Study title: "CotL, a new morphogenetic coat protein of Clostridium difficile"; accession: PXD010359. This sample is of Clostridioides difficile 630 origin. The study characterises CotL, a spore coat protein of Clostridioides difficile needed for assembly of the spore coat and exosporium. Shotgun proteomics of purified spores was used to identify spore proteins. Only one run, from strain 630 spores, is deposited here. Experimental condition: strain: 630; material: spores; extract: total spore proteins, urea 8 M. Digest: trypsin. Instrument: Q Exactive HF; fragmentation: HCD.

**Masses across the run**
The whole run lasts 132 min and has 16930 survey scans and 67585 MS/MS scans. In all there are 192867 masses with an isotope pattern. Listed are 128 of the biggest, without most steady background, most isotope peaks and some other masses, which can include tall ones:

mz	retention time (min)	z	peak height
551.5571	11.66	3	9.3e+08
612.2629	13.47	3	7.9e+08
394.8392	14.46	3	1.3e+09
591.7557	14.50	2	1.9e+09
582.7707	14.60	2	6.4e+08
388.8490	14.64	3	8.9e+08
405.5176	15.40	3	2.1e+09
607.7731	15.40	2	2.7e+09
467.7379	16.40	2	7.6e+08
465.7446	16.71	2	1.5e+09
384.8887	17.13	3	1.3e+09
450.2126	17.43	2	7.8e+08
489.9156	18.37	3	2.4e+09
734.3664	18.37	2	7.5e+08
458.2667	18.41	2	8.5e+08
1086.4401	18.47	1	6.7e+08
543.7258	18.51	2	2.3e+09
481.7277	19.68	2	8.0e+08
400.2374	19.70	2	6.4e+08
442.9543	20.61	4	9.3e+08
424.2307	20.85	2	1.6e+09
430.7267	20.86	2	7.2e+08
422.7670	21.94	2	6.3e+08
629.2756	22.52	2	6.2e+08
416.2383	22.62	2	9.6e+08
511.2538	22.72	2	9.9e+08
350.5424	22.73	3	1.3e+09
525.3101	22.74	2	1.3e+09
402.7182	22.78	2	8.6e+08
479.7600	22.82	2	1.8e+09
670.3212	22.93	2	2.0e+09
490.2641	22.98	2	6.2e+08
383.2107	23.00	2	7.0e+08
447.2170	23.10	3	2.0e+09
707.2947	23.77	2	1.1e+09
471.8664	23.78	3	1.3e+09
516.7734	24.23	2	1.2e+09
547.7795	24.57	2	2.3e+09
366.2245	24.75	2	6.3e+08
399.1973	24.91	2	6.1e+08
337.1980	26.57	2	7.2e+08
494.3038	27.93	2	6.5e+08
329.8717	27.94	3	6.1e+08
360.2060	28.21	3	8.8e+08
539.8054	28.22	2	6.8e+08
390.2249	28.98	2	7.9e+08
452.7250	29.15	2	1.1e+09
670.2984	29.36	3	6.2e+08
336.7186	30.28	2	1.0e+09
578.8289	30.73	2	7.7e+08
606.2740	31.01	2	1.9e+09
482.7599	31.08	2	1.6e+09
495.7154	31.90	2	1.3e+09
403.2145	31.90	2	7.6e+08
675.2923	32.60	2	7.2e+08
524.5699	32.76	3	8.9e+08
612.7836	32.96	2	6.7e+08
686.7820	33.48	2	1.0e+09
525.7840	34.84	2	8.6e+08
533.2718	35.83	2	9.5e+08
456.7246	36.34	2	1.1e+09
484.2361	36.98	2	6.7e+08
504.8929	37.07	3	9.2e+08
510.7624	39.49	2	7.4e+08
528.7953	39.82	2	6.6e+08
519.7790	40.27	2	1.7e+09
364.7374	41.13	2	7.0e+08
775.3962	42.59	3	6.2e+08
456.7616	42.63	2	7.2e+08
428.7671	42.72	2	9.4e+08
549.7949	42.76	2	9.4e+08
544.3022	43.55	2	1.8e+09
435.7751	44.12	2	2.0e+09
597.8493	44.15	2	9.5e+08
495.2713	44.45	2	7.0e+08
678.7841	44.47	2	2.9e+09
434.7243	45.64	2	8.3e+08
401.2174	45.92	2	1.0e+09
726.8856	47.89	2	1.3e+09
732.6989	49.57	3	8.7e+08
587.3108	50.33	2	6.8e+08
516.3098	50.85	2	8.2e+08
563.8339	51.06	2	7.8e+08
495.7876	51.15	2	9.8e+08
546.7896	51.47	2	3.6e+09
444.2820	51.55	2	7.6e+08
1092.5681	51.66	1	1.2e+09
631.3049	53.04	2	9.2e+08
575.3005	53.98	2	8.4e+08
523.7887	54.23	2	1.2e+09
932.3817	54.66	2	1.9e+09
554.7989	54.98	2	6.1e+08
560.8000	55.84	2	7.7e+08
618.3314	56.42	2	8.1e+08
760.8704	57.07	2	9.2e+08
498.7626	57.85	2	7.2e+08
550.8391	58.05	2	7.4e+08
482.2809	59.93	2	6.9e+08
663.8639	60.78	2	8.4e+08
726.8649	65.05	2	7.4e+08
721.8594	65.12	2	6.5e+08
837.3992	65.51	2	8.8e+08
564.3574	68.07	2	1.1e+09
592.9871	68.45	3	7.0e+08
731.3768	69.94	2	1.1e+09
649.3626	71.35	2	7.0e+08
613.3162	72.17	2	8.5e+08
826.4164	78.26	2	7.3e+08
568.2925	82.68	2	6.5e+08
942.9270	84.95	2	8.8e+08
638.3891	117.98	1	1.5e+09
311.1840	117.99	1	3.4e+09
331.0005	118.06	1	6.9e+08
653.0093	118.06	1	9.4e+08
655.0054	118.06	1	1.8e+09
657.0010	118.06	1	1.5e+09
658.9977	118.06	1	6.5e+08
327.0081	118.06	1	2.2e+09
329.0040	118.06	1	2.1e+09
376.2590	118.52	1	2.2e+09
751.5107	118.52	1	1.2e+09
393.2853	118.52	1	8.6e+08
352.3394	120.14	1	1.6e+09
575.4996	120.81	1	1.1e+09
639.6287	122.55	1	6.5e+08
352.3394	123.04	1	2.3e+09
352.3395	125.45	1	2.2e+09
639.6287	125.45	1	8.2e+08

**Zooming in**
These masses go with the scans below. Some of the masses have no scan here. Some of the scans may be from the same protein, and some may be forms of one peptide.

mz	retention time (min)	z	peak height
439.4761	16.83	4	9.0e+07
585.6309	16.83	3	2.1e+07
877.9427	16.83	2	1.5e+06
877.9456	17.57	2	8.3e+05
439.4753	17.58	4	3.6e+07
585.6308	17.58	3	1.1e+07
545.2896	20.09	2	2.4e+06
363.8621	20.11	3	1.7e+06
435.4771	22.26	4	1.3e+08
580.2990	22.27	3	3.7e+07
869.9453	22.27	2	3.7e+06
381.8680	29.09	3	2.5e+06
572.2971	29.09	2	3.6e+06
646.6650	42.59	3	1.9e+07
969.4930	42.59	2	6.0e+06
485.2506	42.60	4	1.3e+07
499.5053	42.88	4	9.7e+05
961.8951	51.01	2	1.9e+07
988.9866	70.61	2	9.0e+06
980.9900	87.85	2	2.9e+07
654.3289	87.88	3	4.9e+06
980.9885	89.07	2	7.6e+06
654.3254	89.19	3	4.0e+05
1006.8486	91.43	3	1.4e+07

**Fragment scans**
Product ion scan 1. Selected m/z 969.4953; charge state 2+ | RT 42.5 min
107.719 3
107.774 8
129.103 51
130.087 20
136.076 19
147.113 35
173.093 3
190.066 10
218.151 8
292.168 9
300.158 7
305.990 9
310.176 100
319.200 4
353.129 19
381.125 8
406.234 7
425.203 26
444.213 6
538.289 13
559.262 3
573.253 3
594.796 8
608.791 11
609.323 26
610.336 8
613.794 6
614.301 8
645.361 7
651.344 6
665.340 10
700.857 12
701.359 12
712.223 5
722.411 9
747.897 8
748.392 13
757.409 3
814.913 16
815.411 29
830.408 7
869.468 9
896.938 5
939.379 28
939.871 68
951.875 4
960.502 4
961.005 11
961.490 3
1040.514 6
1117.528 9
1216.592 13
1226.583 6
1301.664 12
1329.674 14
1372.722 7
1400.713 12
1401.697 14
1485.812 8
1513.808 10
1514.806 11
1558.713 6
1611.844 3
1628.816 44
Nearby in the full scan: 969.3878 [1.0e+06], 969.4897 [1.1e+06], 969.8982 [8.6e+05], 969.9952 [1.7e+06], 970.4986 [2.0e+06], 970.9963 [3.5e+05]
What each peak is: y1 +K at 147.113, y2 +Y at 310.176, y3 +D at 425.203, y4 +L at 538.289, y5 +A at 609.323, y6 +I at 722.411, y13^2 at 747.897, y15^2 +KD at 869.468, b4 at 444.213, b5 +E at 573.253, b7 +TR at 830.408, b10 +TGE at 1117.528, b10^2 at 559.262, b11 +V at 1216.592, b11^2 at 608.791, b12 +I at 1329.674, b12^2 at 665.340, b13 +A at 1400.713, b13^2 at 700.857, b14 +L at 1513.808, b14^2 at 757.409, b15 +D at 1628.816, b15^2 at 814.913, y1-H2O at 129.103, y1-NH3 at 130.087, y2-H2O at 292.168, b14-H2O^2 at 748.392, a2 at 173.093, prec-H2O^2 at 960.502, int ALD at 300.158, immonium Y at 136.076, b13^2 13C at 701.359, b15^2 13C at 815.411, b14 13C at 1514.806
Top hit: AEKDETRTGEVIALDYK 99%
From: Alpha-subunit of electron transfer flavoprotein (etfA1, Q188I8)

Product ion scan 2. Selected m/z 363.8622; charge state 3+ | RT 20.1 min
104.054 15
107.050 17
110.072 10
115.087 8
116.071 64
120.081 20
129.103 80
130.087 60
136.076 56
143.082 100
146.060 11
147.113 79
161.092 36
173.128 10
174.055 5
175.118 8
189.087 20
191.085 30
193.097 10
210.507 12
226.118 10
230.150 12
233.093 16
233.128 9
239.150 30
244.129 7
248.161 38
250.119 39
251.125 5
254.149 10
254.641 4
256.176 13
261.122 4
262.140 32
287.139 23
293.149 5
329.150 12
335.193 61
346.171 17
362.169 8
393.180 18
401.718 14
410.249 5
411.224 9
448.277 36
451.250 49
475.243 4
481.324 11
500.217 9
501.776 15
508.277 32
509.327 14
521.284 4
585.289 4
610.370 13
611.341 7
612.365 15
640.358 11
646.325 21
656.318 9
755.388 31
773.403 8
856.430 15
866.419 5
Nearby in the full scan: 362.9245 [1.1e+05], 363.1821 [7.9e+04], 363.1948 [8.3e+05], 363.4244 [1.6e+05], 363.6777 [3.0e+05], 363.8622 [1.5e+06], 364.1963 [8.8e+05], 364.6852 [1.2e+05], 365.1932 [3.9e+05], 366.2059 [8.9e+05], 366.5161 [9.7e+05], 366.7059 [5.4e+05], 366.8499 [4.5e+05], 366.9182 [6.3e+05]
What each peak is: y1 +K at 147.113, y2 +D at 262.140, y3 +M at 393.180, y6 +PGV at 646.325, y7^2 +R at 401.718, y8^2 +V at 451.250, y9^2 +T at 501.776, b2 +ST at 189.087, y1-H2O at 129.103, y1-NH3 at 130.087, y2-H2O at 244.129, a2 at 161.092, int PGV at 254.149, int VRPG at 410.249, int PGVMD at 500.217, immonium M at 104.054
Top hit: STVRPGVMDK 99%
From: Alpha-subunit of electron transfer flavoprotein (etfA1, Q188I8)

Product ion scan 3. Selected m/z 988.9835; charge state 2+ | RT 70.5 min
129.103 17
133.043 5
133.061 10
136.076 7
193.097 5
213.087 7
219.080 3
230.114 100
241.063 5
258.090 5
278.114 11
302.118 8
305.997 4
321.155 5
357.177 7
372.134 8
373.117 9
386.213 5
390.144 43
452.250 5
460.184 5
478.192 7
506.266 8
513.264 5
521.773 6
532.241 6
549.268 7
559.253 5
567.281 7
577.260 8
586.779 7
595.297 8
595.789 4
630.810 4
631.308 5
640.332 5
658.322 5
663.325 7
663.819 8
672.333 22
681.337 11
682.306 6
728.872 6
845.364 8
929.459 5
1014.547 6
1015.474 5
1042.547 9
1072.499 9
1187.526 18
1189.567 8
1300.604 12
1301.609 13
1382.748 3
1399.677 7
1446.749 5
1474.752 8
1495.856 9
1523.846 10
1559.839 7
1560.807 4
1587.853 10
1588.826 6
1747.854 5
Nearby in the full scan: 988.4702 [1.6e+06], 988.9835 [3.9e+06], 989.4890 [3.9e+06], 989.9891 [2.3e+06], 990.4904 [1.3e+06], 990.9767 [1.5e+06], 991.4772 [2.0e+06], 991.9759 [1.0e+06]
What each peak is: y1 +N at 133.061, y3 +C[Carbamidomethyl]P at 390.144, b2 +QT at 230.114, b3 +R at 386.213, b9 at 929.459, b10 +I at 1042.547, b10^2 at 521.773, b11 +M[Oxidation] at 1189.567, b11^2 at 595.297, b12^2 +A at 630.810, b13^2 +T at 681.337, b14 +I at 1474.752, b15 +I at 1587.853, b16 +C[Carbamidomethyl] at 1747.854, y3-H2O at 372.134, y3-NH3 at 373.117, b2-NH3 at 213.087, b10-NH3^2 at 513.264, b11-NH3^2 at 586.779, b13-H2O^2 at 672.333, b14-H2O^2 at 728.872, a10 at 1014.547, a14 at 1446.749, a15 at 1559.839, int M[Oxidation]A at 219.080, int C[Carbamidomethyl]P at 258.090, immonium C(cam) at 133.043, b12^2 13C at 631.308
Top hit: QTRPAFGGNIM[Oxidation]ATIIC[Carbamidomethyl]PN 98%
From: Alpha-subunit of electron transfer flavoprotein (etfA1, Q188I8)

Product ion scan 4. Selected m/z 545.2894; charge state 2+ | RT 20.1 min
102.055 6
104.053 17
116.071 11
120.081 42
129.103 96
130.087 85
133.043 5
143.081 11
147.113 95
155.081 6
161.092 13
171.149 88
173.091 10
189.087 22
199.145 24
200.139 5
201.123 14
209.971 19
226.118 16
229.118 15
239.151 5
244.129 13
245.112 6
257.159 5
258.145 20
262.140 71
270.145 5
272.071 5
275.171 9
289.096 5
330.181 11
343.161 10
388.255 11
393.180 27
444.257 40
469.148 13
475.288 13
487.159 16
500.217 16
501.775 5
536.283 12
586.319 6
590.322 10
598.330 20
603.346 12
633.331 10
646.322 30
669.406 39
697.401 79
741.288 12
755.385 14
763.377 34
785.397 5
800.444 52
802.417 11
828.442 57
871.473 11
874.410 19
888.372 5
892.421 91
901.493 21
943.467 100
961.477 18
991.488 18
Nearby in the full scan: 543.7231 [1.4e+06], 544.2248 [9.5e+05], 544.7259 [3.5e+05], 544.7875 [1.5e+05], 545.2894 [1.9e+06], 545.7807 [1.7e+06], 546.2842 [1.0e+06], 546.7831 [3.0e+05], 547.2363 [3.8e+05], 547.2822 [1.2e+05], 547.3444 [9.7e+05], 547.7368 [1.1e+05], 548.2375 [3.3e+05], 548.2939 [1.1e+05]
Same neutral mass as scan 2, at another charge and at about the same time. Shared peaks include scan 2's b2, y1, y2, y3, y6 and y9^2.
What each peak is: y1 +K at 147.113, y2 +D at 262.140, y3 +M at 393.180, y6 +PGV at 646.322, y7 +R at 802.417, y8 +V at 901.493, y9^2 +T at 501.775, b2 +ST at 189.087, b4 +VR at 444.257, b6 +PG at 598.330, b7 +V at 697.401, b8 +M at 828.442, b9 +D at 943.467, y1-H2O at 129.103, y1-NH3 at 130.087, y2-H2O at 244.129, y2-NH3 at 245.112, y7-NH3 at 785.397, b3-H2O at 270.145, a2 at 161.092, a7 at 669.406, a8 at 800.444, prec-H2O^2 at 536.283, int PG at 155.081, int TV at 201.123, int PGVMD at 500.217, immonium M at 104.053
Top hit: STVRPGVMDK 99%
From: Alpha-subunit of electron transfer flavoprotein (etfA1, Q188I8)

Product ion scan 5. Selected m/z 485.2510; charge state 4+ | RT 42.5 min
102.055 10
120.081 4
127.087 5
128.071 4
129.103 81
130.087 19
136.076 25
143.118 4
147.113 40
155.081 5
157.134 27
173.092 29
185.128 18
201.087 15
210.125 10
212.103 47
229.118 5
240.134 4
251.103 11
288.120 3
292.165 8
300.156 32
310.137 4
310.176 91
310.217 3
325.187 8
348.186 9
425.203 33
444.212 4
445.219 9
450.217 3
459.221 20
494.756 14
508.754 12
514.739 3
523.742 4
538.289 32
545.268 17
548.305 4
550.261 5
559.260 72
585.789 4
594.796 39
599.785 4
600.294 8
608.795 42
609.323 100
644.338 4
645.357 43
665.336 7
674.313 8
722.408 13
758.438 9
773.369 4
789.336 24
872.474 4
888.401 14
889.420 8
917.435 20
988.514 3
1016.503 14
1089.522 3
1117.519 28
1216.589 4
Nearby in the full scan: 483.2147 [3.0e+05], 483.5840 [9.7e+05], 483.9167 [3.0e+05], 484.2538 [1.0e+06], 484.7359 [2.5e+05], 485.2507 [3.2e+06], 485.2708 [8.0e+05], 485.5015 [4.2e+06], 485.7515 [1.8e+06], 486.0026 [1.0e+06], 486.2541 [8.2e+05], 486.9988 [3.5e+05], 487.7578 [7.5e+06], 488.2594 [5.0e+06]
The same neutral mass as scan 1, at another charge and at about the same time. Recurring here: that scan's b11^2, b12^2, y1, y2, y3, y4, y5 and y6.
What each peak is: y1 +K at 147.113, y2 +Y at 310.176, y3 +D at 425.203, y4 +L at 538.289, y5 +A at 609.323, y6 +I at 722.408, b2 +AE at 201.087, b4 +KD at 444.212, b10 at 1117.519, b10^2 at 559.260, b11 +V at 1216.589, b11^2 at 608.795, b12^2 +I at 665.336, y1-H2O at 129.103, y1-NH3 at 130.087, y2-H2O at 292.165, b11-H2O^2 at 599.785, a2 at 173.092, a10 at 1089.522, int IA-CO at 157.134, int IA at 185.128, int EV at 229.118, int TGE at 288.120, int ALD at 300.156, immonium E at 102.055, immonium Y at 136.076
Top hit: AEKDETRTGEVIALDYK 99%
From: Alpha-subunit of electron transfer flavoprotein (etfA1, Q188I8)

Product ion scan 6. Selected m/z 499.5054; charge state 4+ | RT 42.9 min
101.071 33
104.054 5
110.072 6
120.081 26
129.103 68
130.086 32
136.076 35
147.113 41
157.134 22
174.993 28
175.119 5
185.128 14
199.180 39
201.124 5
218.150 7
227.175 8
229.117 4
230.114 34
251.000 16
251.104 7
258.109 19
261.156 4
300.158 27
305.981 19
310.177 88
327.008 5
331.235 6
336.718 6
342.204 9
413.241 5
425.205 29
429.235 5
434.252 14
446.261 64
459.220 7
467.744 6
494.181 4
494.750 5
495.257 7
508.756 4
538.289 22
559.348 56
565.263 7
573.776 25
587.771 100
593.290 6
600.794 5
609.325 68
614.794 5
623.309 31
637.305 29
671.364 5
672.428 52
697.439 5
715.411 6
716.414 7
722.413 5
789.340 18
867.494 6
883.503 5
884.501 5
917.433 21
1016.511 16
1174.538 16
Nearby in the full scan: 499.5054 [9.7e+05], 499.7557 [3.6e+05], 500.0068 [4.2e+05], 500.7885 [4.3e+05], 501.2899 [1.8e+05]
Against scan 1, the neutral mass is about 57.02 Da heavier. The peaks in common include scan 1's y1, y2, y3, y4, y5 and y6. Moved by the same mass, divided by the ion's charge: that scan's b10 to 1174.538, b10^2 to 587.771, b11^2 to 637.305.
What each peak is: y1 +K at 147.113, y2 +Y at 310.177, y3 +D at 425.205, y4 +L at 538.289, y5 +A at 609.325, y6 +I at 722.413, b2 +[Carbamidomethyl]-AE at 258.109, b10 at 1174.538, b10^2 at 587.771, b11^2 +V at 637.305, y1-H2O at 129.103, y1-NH3 at 130.086, a1 at 101.071, a2 at 230.114, int IA-CO at 157.134, int IA at 185.128, int EV-CO at 201.124, int EV at 229.117, int ALD at 300.158, int EVI at 342.204, int EVIA at 413.241, immonium Y at 136.076
Top hit: [Carbamidomethyl]-AEKDETRTGEVIALDYK 65% / AE[Carbamidomethyl]KDETRTGEVIALDYK 5%
From: Alpha-subunit of electron transfer flavoprotein (etfA1, Q188I8), if the peptide is right

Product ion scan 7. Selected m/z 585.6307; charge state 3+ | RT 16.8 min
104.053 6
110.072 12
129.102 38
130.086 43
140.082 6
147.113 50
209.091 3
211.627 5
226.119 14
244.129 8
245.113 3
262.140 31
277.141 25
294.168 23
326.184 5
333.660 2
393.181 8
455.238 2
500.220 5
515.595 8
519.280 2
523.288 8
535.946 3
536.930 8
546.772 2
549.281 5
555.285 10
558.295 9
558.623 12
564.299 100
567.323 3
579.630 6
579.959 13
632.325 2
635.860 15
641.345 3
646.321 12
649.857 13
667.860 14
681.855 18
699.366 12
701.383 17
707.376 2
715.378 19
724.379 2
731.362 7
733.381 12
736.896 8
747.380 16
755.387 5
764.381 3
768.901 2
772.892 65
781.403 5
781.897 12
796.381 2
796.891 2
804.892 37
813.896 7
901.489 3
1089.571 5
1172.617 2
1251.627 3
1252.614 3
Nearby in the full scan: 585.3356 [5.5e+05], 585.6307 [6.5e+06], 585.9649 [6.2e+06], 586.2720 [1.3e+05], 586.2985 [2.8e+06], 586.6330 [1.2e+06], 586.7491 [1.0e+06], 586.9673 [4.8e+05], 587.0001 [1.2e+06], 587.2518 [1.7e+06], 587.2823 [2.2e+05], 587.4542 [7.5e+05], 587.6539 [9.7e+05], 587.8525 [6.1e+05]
Relative to scan 2, the neutral mass is about 665.31 Da heavier. Recurring here: that scan's y1, y2, y3 and y6.
What each peak is: y1 +K at 147.113, y2 +D at 262.140, y3 +M at 393.181, y6 +PGV at 646.321, y8 +VR at 901.489, y10 +ST at 1089.571, y13^2 +PQM[Oxidation] at 731.362, b2 +HR at 294.168, b4 +PQ at 519.280, b5^2 +M[Oxidation] at 333.660, b9^2 at 555.285, b11^2 +PG at 632.325, b12^2 +V at 681.855, b13^2 +M at 747.380, b14^2 +D at 804.892, y1-H2O at 129.102, y1-NH3 at 130.086, y2-H2O at 244.129, y2-NH3 at 245.113, y11-CH4SO at 1172.617, y13-CH4SO^2 at 699.366, b2-NH3 at 277.141, b9-NH3^2 at 546.772, b14-NH3^2 at 796.381, prec-CH4SO^3 at 564.299, prec-H2O^3 at 579.630, prec-NH3^3 at 579.959, int PQ at 226.119, int PGVMD at 500.220, immonium M at 104.053, immonium H at 110.072
Top hit: HRPQM[Oxidation]STVRPGVMDK 99%
From: Alpha-subunit of electron transfer flavoprotein (etfA1, Q188I8)

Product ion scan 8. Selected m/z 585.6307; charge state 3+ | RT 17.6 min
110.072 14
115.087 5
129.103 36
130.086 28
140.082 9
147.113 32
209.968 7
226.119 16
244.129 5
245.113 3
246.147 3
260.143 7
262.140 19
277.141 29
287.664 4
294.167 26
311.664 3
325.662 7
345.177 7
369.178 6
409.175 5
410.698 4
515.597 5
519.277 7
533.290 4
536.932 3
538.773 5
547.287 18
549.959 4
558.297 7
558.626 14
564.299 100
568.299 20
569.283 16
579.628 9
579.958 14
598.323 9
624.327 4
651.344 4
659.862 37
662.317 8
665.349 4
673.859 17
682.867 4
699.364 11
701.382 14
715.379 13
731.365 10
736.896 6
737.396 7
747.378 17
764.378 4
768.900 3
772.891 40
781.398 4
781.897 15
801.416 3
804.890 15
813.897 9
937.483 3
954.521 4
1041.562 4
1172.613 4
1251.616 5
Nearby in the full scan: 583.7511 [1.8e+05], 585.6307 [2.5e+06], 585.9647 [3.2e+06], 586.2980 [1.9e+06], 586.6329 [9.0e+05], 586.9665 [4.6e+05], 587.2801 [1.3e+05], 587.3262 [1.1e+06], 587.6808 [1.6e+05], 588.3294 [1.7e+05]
Same precursor as scan 7. A modification may sit on another residue here, which would move the fragments between the two sites. Recurring here: that scan's b2, b4, b13^2, b14^2, y1, y2 and y13^2.
What each peak is: y1 +K at 147.113, y2 +D at 262.140, y3 +M[Oxidation] at 409.175, y6 +PGV at 662.317, y13^2 at 731.365, b2 +HR at 294.167, b4 +PQ at 519.277, b4^2 at 260.143, b5^2 +M at 325.662, b6^2 +S at 369.178, b9^2 +TVR at 547.287, b11^2 +PG at 624.327, b12^2 +V at 673.859, b13^2 +M[Oxidation] at 747.378, b14^2 +D at 804.890, y1-H2O at 129.103, y1-NH3 at 130.086, y2-H2O at 244.129, y2-NH3 at 245.113, y3-CH4SO at 345.177, y6-CH4SO at 598.323, y10-CH4SO at 1041.562, y13-CH4SO^2 at 699.364, b2-NH3 at 277.141, b7-H2O^2 at 410.698, b9-NH3^2 at 538.773, b10-H2O at 1172.613, b12-NH3^2 at 665.349, prec-CH4SO^3 at 564.299, prec-H2O^3 at 579.628, prec-NH3^3 at 579.958, int PQ at 226.119, immonium H at 110.072
Top hit: HRPQMSTVRPGVM[Oxidation]DK 99%
From: Alpha-subunit of electron transfer flavoprotein (etfA1, Q188I8)

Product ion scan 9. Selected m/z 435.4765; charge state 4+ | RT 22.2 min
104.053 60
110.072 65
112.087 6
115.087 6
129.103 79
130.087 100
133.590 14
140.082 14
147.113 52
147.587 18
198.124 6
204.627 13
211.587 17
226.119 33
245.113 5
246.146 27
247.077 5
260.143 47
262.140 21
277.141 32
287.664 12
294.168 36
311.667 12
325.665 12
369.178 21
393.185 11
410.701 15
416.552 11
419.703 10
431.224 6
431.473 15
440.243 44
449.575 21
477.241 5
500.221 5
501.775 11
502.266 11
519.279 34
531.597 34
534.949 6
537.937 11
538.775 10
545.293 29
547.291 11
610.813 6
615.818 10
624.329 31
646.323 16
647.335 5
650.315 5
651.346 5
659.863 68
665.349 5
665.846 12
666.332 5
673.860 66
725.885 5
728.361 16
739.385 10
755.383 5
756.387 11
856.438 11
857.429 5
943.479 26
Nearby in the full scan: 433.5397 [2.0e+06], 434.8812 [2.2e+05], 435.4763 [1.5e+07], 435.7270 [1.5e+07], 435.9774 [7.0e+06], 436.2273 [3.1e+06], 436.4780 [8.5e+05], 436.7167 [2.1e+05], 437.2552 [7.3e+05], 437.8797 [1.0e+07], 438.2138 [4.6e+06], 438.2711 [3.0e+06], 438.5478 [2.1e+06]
Compared with scan 7, this peptide measures about 15.99 Da lighter. Shared peaks include scan 7's b2, b4, y1, y2, y3 and y6. Moved by the same mass, divided by the ion's charge: scan 7's b5^2 to 325.665, b9^2 to 547.291, b11^2 to 624.329, b12^2 to 673.860, b13^2 to 739.385.
What each peak is: y1 +K at 147.113, y2 +D at 262.140, y3 +M at 393.185, y6 +PGV at 646.323, y9^2 +TVR at 501.775, y10^2 +S at 545.293, y11^2 +M at 610.813, b2 +HR at 294.168, b2^2 at 147.587, b4 +PQ at 519.279, b4^2 at 260.143, b5 +M at 650.315, b5^2 at 325.665, b6^2 +S at 369.178, b7^2 +T at 419.703, b9^2 +VR at 547.291, b11^2 +PG at 624.329, b11^3 at 416.552, b12^2 +V at 673.860, b12^3 at 449.575, b13^2 +M at 739.385, b14^3 +D at 531.597, y1-H2O at 129.103, y1-NH3 at 130.087, y2-NH3 at 245.113, y12-NH3^2 at 666.332, b2-NH3 at 277.141, b7-H2O^2 at 410.701, b9-NH3^2 at 538.775, b11-NH3^2 at 615.818, b12-NH3^2 at 665.349, prec-NH3^4 at 431.224, int PQ-CO at 198.124, int PQ at 226.119, int MD at 247.077, int PGVMD at 500.221, immonium M at 104.053, immonium H at 110.072, immonium R-NH3 at 112.087
Top hit: HRPQMSTVRPGVMDK 99%
From: Alpha-subunit of electron transfer flavoprotein (etfA1, Q188I8)

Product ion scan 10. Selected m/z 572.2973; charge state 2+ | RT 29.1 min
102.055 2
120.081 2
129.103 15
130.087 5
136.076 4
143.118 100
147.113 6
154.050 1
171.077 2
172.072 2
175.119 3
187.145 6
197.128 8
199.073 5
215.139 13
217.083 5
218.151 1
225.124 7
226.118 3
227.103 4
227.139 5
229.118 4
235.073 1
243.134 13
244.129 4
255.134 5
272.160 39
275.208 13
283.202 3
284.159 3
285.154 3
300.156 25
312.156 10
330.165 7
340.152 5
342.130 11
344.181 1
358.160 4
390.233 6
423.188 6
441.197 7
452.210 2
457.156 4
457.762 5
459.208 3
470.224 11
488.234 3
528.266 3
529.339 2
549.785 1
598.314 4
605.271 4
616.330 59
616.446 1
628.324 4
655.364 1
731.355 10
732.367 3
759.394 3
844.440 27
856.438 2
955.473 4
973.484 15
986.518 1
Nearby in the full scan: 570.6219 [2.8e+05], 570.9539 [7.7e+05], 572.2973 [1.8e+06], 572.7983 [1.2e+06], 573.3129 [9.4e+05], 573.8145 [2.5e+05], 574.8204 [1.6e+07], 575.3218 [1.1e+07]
What each peak is: y1 +K at 147.113, y2 +K at 275.208, y3 +D at 390.233, y5 +PE at 616.330, y6 +D at 731.355, y7 +I at 844.440, y8 +E at 973.484, b2 +[Carbamidomethyl]-LE at 300.156, b4 +ID at 528.266, y1-H2O at 129.103, y1-NH3 at 130.087, y5-H2O at 598.314, y8-H2O at 955.473, a1 at 143.118, a2 at 272.160, int EI-CO at 215.139, int EI-H2O at 225.124, int PE at 227.103, int ID at 229.118, int EI at 243.134, int DK at 244.129, int EID-H2O at 340.152, int DPE at 342.130, int EID at 358.160, int DPED at 457.156, int PEDK at 470.224, immonium E at 102.055
Top hit: [Carbamidomethyl]-LEIDPEDKK 85%
From: Alpha-subunit of electron transfer flavoprotein (etfA1, Q188I8)

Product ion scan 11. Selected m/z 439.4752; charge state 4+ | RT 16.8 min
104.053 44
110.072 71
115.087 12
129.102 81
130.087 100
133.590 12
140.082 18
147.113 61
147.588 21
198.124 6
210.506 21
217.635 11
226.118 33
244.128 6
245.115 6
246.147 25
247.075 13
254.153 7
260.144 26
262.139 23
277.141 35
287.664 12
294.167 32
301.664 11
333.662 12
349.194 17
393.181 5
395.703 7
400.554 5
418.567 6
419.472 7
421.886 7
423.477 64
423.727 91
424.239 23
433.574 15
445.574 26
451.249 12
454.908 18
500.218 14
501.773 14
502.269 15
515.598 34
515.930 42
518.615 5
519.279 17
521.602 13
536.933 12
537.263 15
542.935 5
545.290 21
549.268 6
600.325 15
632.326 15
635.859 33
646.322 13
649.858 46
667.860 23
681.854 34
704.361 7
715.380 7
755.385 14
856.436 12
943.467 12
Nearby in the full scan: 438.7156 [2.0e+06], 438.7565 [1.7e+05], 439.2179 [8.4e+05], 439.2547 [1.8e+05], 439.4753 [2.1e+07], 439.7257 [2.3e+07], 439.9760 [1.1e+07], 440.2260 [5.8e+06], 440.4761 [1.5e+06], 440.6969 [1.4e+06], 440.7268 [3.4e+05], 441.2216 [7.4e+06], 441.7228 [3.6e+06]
Same neutral mass as scan 7, at another charge and at about the same time. Recurring here: scan 7's b4, b5^2, b11^2, b12^2, y1, y2, y3 and y6.
What each peak is: y1 +K at 147.113, y2 +D at 262.139, y3 +M at 393.181, y5 +GV at 549.268, y6 +P at 646.322, y8^2 +VR at 451.249, y9^2 +T at 501.773, y10^2 +S at 545.290, b2 +HR at 294.167, b2^2 at 147.588, b4 +PQ at 519.279, b4^2 at 260.144, b5^2 +M[Oxidation] at 333.662, b11^2 at 632.326, b11^3 at 421.886, b12^2 +V at 681.854, b12^3 at 454.908, b14^3 +MD at 536.933, y1-H2O at 129.102, y1-NH3 at 130.087, y2-H2O at 244.128, y2-NH3 at 245.115, b2-NH3 at 277.141, prec-CH4SO^4 at 423.477, int PQ-CO at 198.124, int PQ at 226.118, int MD at 247.075, int PGV at 254.153, int PGVMD at 500.218, immonium M at 104.053, immonium H at 110.072, prec-CH4SO^4 13C at 423.727, b14^3 13C at 537.263
Top hit: HRPQM[Oxidation]STVRPGVMDK 99%
From: Alpha-subunit of electron transfer flavoprotein (etfA1, Q188I8)

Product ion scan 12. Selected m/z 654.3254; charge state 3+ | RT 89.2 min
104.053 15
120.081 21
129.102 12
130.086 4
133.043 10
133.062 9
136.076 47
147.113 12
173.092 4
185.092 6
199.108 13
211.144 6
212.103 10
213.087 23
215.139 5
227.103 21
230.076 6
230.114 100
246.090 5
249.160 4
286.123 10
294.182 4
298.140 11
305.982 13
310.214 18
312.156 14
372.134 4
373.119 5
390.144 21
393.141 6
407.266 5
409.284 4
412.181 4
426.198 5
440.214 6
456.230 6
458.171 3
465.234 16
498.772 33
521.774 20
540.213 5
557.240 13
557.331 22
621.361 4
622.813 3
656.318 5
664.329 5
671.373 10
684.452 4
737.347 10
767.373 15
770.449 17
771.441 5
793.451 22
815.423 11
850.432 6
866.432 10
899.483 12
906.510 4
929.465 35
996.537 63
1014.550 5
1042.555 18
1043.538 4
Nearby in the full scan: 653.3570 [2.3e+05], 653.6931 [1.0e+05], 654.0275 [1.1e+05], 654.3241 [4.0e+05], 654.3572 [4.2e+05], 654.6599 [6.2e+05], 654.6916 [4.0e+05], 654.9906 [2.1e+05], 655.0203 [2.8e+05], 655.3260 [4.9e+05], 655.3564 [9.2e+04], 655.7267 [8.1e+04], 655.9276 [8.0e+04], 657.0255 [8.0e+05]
Compared with scan 3, the neutral mass is about 16.00 Da lighter. The peaks in common include that scan's b2, b9, b10, b10^2, y1 and y3. Shifted by that mass, divided by the ion's charge: that scan's b12^2 to 622.813.
What each peak is: y1 +N at 133.062, y3 +C[Carbamidomethyl]P at 390.144, b2 +QT at 230.114, b8 at 815.423, b9 +N at 929.465, b9^2 at 465.234, b10 +I at 1042.555, b10^2 at 521.774, b12^2 +MA at 622.813, b16^2 at 866.432, y3-H2O at 372.134, y3-NH3 at 373.119, b2-H2O at 212.103, b2-NH3 at 213.087, b9-H2O^2 at 456.230, b13-H2O^2 at 664.329, a10 at 1014.550, immonium M at 104.053, immonium F at 120.081, immonium C(cam) at 133.043
Top hit: QTRPAFGGNIMATIIC[Carbamidomethyl]PN 90%
From: Alpha-subunit of electron transfer flavoprotein (etfA1, Q188I8)

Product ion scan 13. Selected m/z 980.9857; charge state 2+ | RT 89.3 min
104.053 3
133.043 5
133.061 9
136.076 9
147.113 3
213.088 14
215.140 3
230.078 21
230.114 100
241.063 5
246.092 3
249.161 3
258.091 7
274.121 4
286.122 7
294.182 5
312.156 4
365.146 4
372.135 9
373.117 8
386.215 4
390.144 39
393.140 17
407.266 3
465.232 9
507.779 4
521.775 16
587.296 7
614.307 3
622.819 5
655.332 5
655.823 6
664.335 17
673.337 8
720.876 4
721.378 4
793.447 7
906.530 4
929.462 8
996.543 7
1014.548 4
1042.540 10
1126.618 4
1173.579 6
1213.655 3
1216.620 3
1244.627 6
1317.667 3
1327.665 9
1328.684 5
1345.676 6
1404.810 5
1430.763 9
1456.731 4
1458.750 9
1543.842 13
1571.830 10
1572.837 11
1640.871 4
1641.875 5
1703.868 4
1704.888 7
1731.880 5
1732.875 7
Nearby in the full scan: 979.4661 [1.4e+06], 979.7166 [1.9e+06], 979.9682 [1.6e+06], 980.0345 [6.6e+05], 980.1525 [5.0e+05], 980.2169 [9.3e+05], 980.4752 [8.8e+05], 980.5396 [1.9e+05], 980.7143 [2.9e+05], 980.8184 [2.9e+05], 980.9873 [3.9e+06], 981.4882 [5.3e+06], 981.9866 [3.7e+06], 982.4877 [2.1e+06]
Same neutral mass as scan 12, at another charge and at about the same time. Shared peaks include scan 12's b2, b9, b9^2, b10, b10^2, b12^2, y1 and y3.
What each peak is: y1 +N at 133.061, y3 +C[Carbamidomethyl]P at 390.144, b2 +QT at 230.114, b3 +R at 386.215, b9 at 929.462, b9^2 at 465.232, b10 +I at 1042.540, b10^2 at 521.775, b11 +M at 1173.579, b11^2 at 587.296, b12 +A at 1244.627, b12^2 at 622.819, b13 +T at 1345.676, b13^2 at 673.337, b14 +I at 1458.750, b15 +I at 1571.830, b16 +C[Carbamidomethyl] at 1731.880, y3-H2O at 372.135, y3-NH3 at 373.117, b2-NH3 at 213.088, b12-NH3^2 at 614.307, b13-H2O at 1327.665, b13-H2O^2 at 664.335, b14-H2O^2 at 720.876, b14-NH3^2 at 721.378, a10 at 1014.548, a12 at 1216.620, a13 at 1317.667, a14 at 1430.763, a15 at 1543.842, a16 at 1703.868, int TI at 215.140, int C[Carbamidomethyl]P at 258.091, int IC[Carbamidomethyl] at 274.121, immonium M at 104.053, immonium C(cam) at 133.043, b15 13C at 1572.837, b16 13C at 1732.875
Top hit: QTRPAFGGNIMATIIC[Carbamidomethyl]PN 98%
From: Alpha-subunit of electron transfer flavoprotein (etfA1, Q188I8)

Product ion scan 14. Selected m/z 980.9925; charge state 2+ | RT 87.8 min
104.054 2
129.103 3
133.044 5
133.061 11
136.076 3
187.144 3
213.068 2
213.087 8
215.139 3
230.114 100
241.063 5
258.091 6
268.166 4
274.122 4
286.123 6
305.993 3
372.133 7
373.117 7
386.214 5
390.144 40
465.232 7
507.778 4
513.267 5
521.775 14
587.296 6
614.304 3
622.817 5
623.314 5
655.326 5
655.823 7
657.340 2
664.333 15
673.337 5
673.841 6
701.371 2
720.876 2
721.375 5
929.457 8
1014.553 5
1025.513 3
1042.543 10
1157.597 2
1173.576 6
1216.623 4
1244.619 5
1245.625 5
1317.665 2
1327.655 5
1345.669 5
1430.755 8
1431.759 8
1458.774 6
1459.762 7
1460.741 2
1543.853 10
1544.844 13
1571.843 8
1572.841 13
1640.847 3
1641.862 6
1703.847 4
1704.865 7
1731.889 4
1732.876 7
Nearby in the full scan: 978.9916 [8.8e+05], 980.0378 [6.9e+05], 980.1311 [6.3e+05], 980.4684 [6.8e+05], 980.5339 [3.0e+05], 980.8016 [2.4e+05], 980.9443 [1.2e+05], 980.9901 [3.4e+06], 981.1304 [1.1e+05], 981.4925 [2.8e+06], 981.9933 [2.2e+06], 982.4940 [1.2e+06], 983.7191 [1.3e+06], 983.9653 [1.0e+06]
The same precursor as scan 13. Recurring here: scan 13's b12, b12^2, b13, b13^2, b15, b16, y1 and y3.
What each peak is: y1 +N at 133.061, y3 +C[Carbamidomethyl]P at 390.144, b2 +QT at 230.114, b3 +R at 386.214, b6 +PAF at 701.371, b9 +GGN at 929.457, b9^2 at 465.232, b10 +I at 1042.543, b10^2 at 521.775, b11 +M at 1173.576, b11^2 at 587.296, b12 +A at 1244.619, b12^2 at 622.817, b13 +T at 1345.669, b13^2 at 673.337, b15 +II at 1571.843, b16 +C[Carbamidomethyl] at 1731.889, y3-H2O at 372.133, y3-NH3 at 373.117, b2-NH3 at 213.087, b10-NH3 at 1025.513, b10-NH3^2 at 513.267, b12-NH3^2 at 614.304, b13-H2O at 1327.655, b13-H2O^2 at 664.333, b14-H2O^2 at 720.876, b14-NH3^2 at 721.375, a10 at 1014.553, a12 at 1216.623, a13 at 1317.665, int TI-CO at 187.144, int TI at 215.139, int C[Carbamidomethyl]P at 258.091, int IC[Carbamidomethyl] at 274.122, immonium M at 104.054, immonium C(cam) at 133.044, b12^2 13C at 623.314, b13^2 13C at 673.841, b12 13C at 1245.625, b15 13C at 1572.841
Top hit: QTRPAFGGNIMATIIC[Carbamidomethyl]PN 99%
From: Alpha-subunit of electron transfer flavoprotein (etfA1, Q188I8)

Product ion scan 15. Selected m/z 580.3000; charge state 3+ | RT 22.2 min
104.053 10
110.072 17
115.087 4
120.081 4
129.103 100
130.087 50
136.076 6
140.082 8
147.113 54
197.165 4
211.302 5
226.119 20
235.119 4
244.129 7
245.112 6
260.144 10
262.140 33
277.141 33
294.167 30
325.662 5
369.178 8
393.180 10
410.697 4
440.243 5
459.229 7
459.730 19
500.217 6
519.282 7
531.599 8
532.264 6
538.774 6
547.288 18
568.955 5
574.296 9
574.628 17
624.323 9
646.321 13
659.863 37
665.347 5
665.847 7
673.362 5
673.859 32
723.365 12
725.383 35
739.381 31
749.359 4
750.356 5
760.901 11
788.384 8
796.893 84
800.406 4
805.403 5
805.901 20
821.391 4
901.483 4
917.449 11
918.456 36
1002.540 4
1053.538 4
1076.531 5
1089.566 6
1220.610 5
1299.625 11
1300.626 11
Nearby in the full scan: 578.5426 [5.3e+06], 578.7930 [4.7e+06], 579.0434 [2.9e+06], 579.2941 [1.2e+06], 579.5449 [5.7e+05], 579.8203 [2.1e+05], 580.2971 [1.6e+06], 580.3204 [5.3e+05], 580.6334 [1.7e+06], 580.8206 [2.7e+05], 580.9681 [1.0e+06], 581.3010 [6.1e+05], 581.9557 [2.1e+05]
Same neutral mass as scan 9, in a different charge state and at about the same time. Recurring here: that scan's b9^2, b11^2, b12^2, b13^2, y1, y2, y3 and y6.
What each peak is: y1 +K at 147.113, y2 +D at 262.140, y3 +M at 393.180, y6 +PGV at 646.321, y8 +VR at 901.483, y9 +T at 1002.540, y10 +S at 1089.566, y11 +M at 1220.610, y13^2 +PQ at 723.365, b2 +HR at 294.167, b4 +PQ at 519.282, b4^2 at 260.144, b5^2 +M at 325.662, b6^2 +S at 369.178, b9^2 +TVR at 547.288, b11^2 +PG at 624.323, b12^2 +V at 673.859, b13^2 +M at 739.381, b14^2 +D at 796.893, y1-H2O at 129.103, y1-NH3 at 130.087, y2-H2O at 244.129, y2-NH3 at 245.112, b2-NH3 at 277.141, b7-H2O^2 at 410.697, b9-NH3 at 1076.531, b9-NH3^2 at 538.774, b12-NH3^2 at 665.347, b14-NH3^2 at 788.384, prec-H2O^3 at 574.296, prec-NH3^3 at 574.628, int PQ at 226.119, int PGVMD at 500.217, immonium M at 104.053, immonium H at 110.072, b12-NH3^2 13C at 665.847
Top hit: HRPQMSTVRPGVMDK 99%
From: Alpha-subunit of electron transfer flavoprotein (etfA1, Q188I8)

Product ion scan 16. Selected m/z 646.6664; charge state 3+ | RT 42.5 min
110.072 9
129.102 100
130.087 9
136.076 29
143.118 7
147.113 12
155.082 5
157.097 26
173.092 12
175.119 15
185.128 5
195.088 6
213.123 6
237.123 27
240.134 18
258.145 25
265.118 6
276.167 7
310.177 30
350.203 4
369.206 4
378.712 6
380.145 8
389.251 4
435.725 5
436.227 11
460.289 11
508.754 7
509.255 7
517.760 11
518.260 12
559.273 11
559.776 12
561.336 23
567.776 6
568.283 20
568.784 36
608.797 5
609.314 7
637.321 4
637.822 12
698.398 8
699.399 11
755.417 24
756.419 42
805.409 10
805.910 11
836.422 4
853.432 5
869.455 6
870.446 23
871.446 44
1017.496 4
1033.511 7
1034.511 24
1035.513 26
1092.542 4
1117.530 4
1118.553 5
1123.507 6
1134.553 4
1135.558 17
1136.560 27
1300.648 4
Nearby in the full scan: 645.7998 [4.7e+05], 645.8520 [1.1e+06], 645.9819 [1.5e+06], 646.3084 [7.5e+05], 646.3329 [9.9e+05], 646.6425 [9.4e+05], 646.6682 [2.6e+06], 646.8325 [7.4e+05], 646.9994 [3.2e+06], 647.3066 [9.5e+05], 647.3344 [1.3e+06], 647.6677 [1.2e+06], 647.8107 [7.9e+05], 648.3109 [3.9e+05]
The same neutral mass as scan 1, at another charge and at about the same time. Recurring here: scan 1's b11^2, y1, y2 and y15^2.
What each peak is: y1 +K at 147.113, y2 +Y at 310.177, y14^2 at 805.409, y15^2 +K at 869.455, b11^2 at 608.797, y1-H2O at 129.102, y1-NH3 at 130.087, b15-H2O^2 at 805.910, a2 at 173.092, immonium Y at 136.076
Top hit: AEKDETRTGEVIALDYK 90%
From: Alpha-subunit of electron transfer flavoprotein (etfA1, Q188I8)

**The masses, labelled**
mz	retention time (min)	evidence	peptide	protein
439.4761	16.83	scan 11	HRPQM[Oxidation]STVRPGVMDK	etfA1
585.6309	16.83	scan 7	HRPQM[Oxidation]STVRPGVMDK	etfA1
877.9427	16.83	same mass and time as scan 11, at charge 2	HRPQM[Oxidation]STVRPGVMDK	etfA1
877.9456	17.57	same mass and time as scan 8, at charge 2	HRPQMSTVRPGVM[Oxidation]DK	etfA1
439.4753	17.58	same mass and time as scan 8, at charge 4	HRPQMSTVRPGVM[Oxidation]DK	etfA1
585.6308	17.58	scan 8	HRPQMSTVRPGVM[Oxidation]DK	etfA1
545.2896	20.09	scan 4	STVRPGVMDK	etfA1
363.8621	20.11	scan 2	STVRPGVMDK	etfA1
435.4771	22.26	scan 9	HRPQMSTVRPGVMDK	etfA1
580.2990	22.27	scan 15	HRPQMSTVRPGVMDK	etfA1
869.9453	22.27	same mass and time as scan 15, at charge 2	HRPQMSTVRPGVMDK	etfA1
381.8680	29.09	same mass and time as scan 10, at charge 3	[Carbamidomethyl]-LEIDPEDKK	etfA1
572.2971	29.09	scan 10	[Carbamidomethyl]-LEIDPEDKK	etfA1
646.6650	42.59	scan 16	AEKDETRTGEVIALDYK	etfA1
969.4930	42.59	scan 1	AEKDETRTGEVIALDYK	etfA1
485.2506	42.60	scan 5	AEKDETRTGEVIALDYK	etfA1
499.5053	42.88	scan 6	[Carbamidomethyl]-AEKDETRTGEVIALDYK (uncertain)	etfA1, if the peptide is right
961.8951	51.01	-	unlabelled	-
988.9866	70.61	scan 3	QTRPAFGGNIM[Oxidation]ATIIC[Carbamidomethyl]PN	etfA1
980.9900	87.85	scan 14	QTRPAFGGNIMATIIC[Carbamidomethyl]PN	etfA1
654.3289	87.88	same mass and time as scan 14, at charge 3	QTRPAFGGNIMATIIC[Carbamidomethyl]PN	etfA1
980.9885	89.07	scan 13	QTRPAFGGNIMATIIC[Carbamidomethyl]PN	etfA1
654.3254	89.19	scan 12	QTRPAFGGNIMATIIC[Carbamidomethyl]PN	etfA1
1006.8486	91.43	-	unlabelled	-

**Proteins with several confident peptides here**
- Scans 1, 2, 3, 4, 5, 7, 8, 9, 10, 11, 12, 13, 14, 15 and 16: 5 peptides of Alpha-subunit of electron transfer flavoprotein (etfA1, Q188I8). These scans cover residues 132-140 and 143-192 of its 345 residues. Scan 6 may belong here too.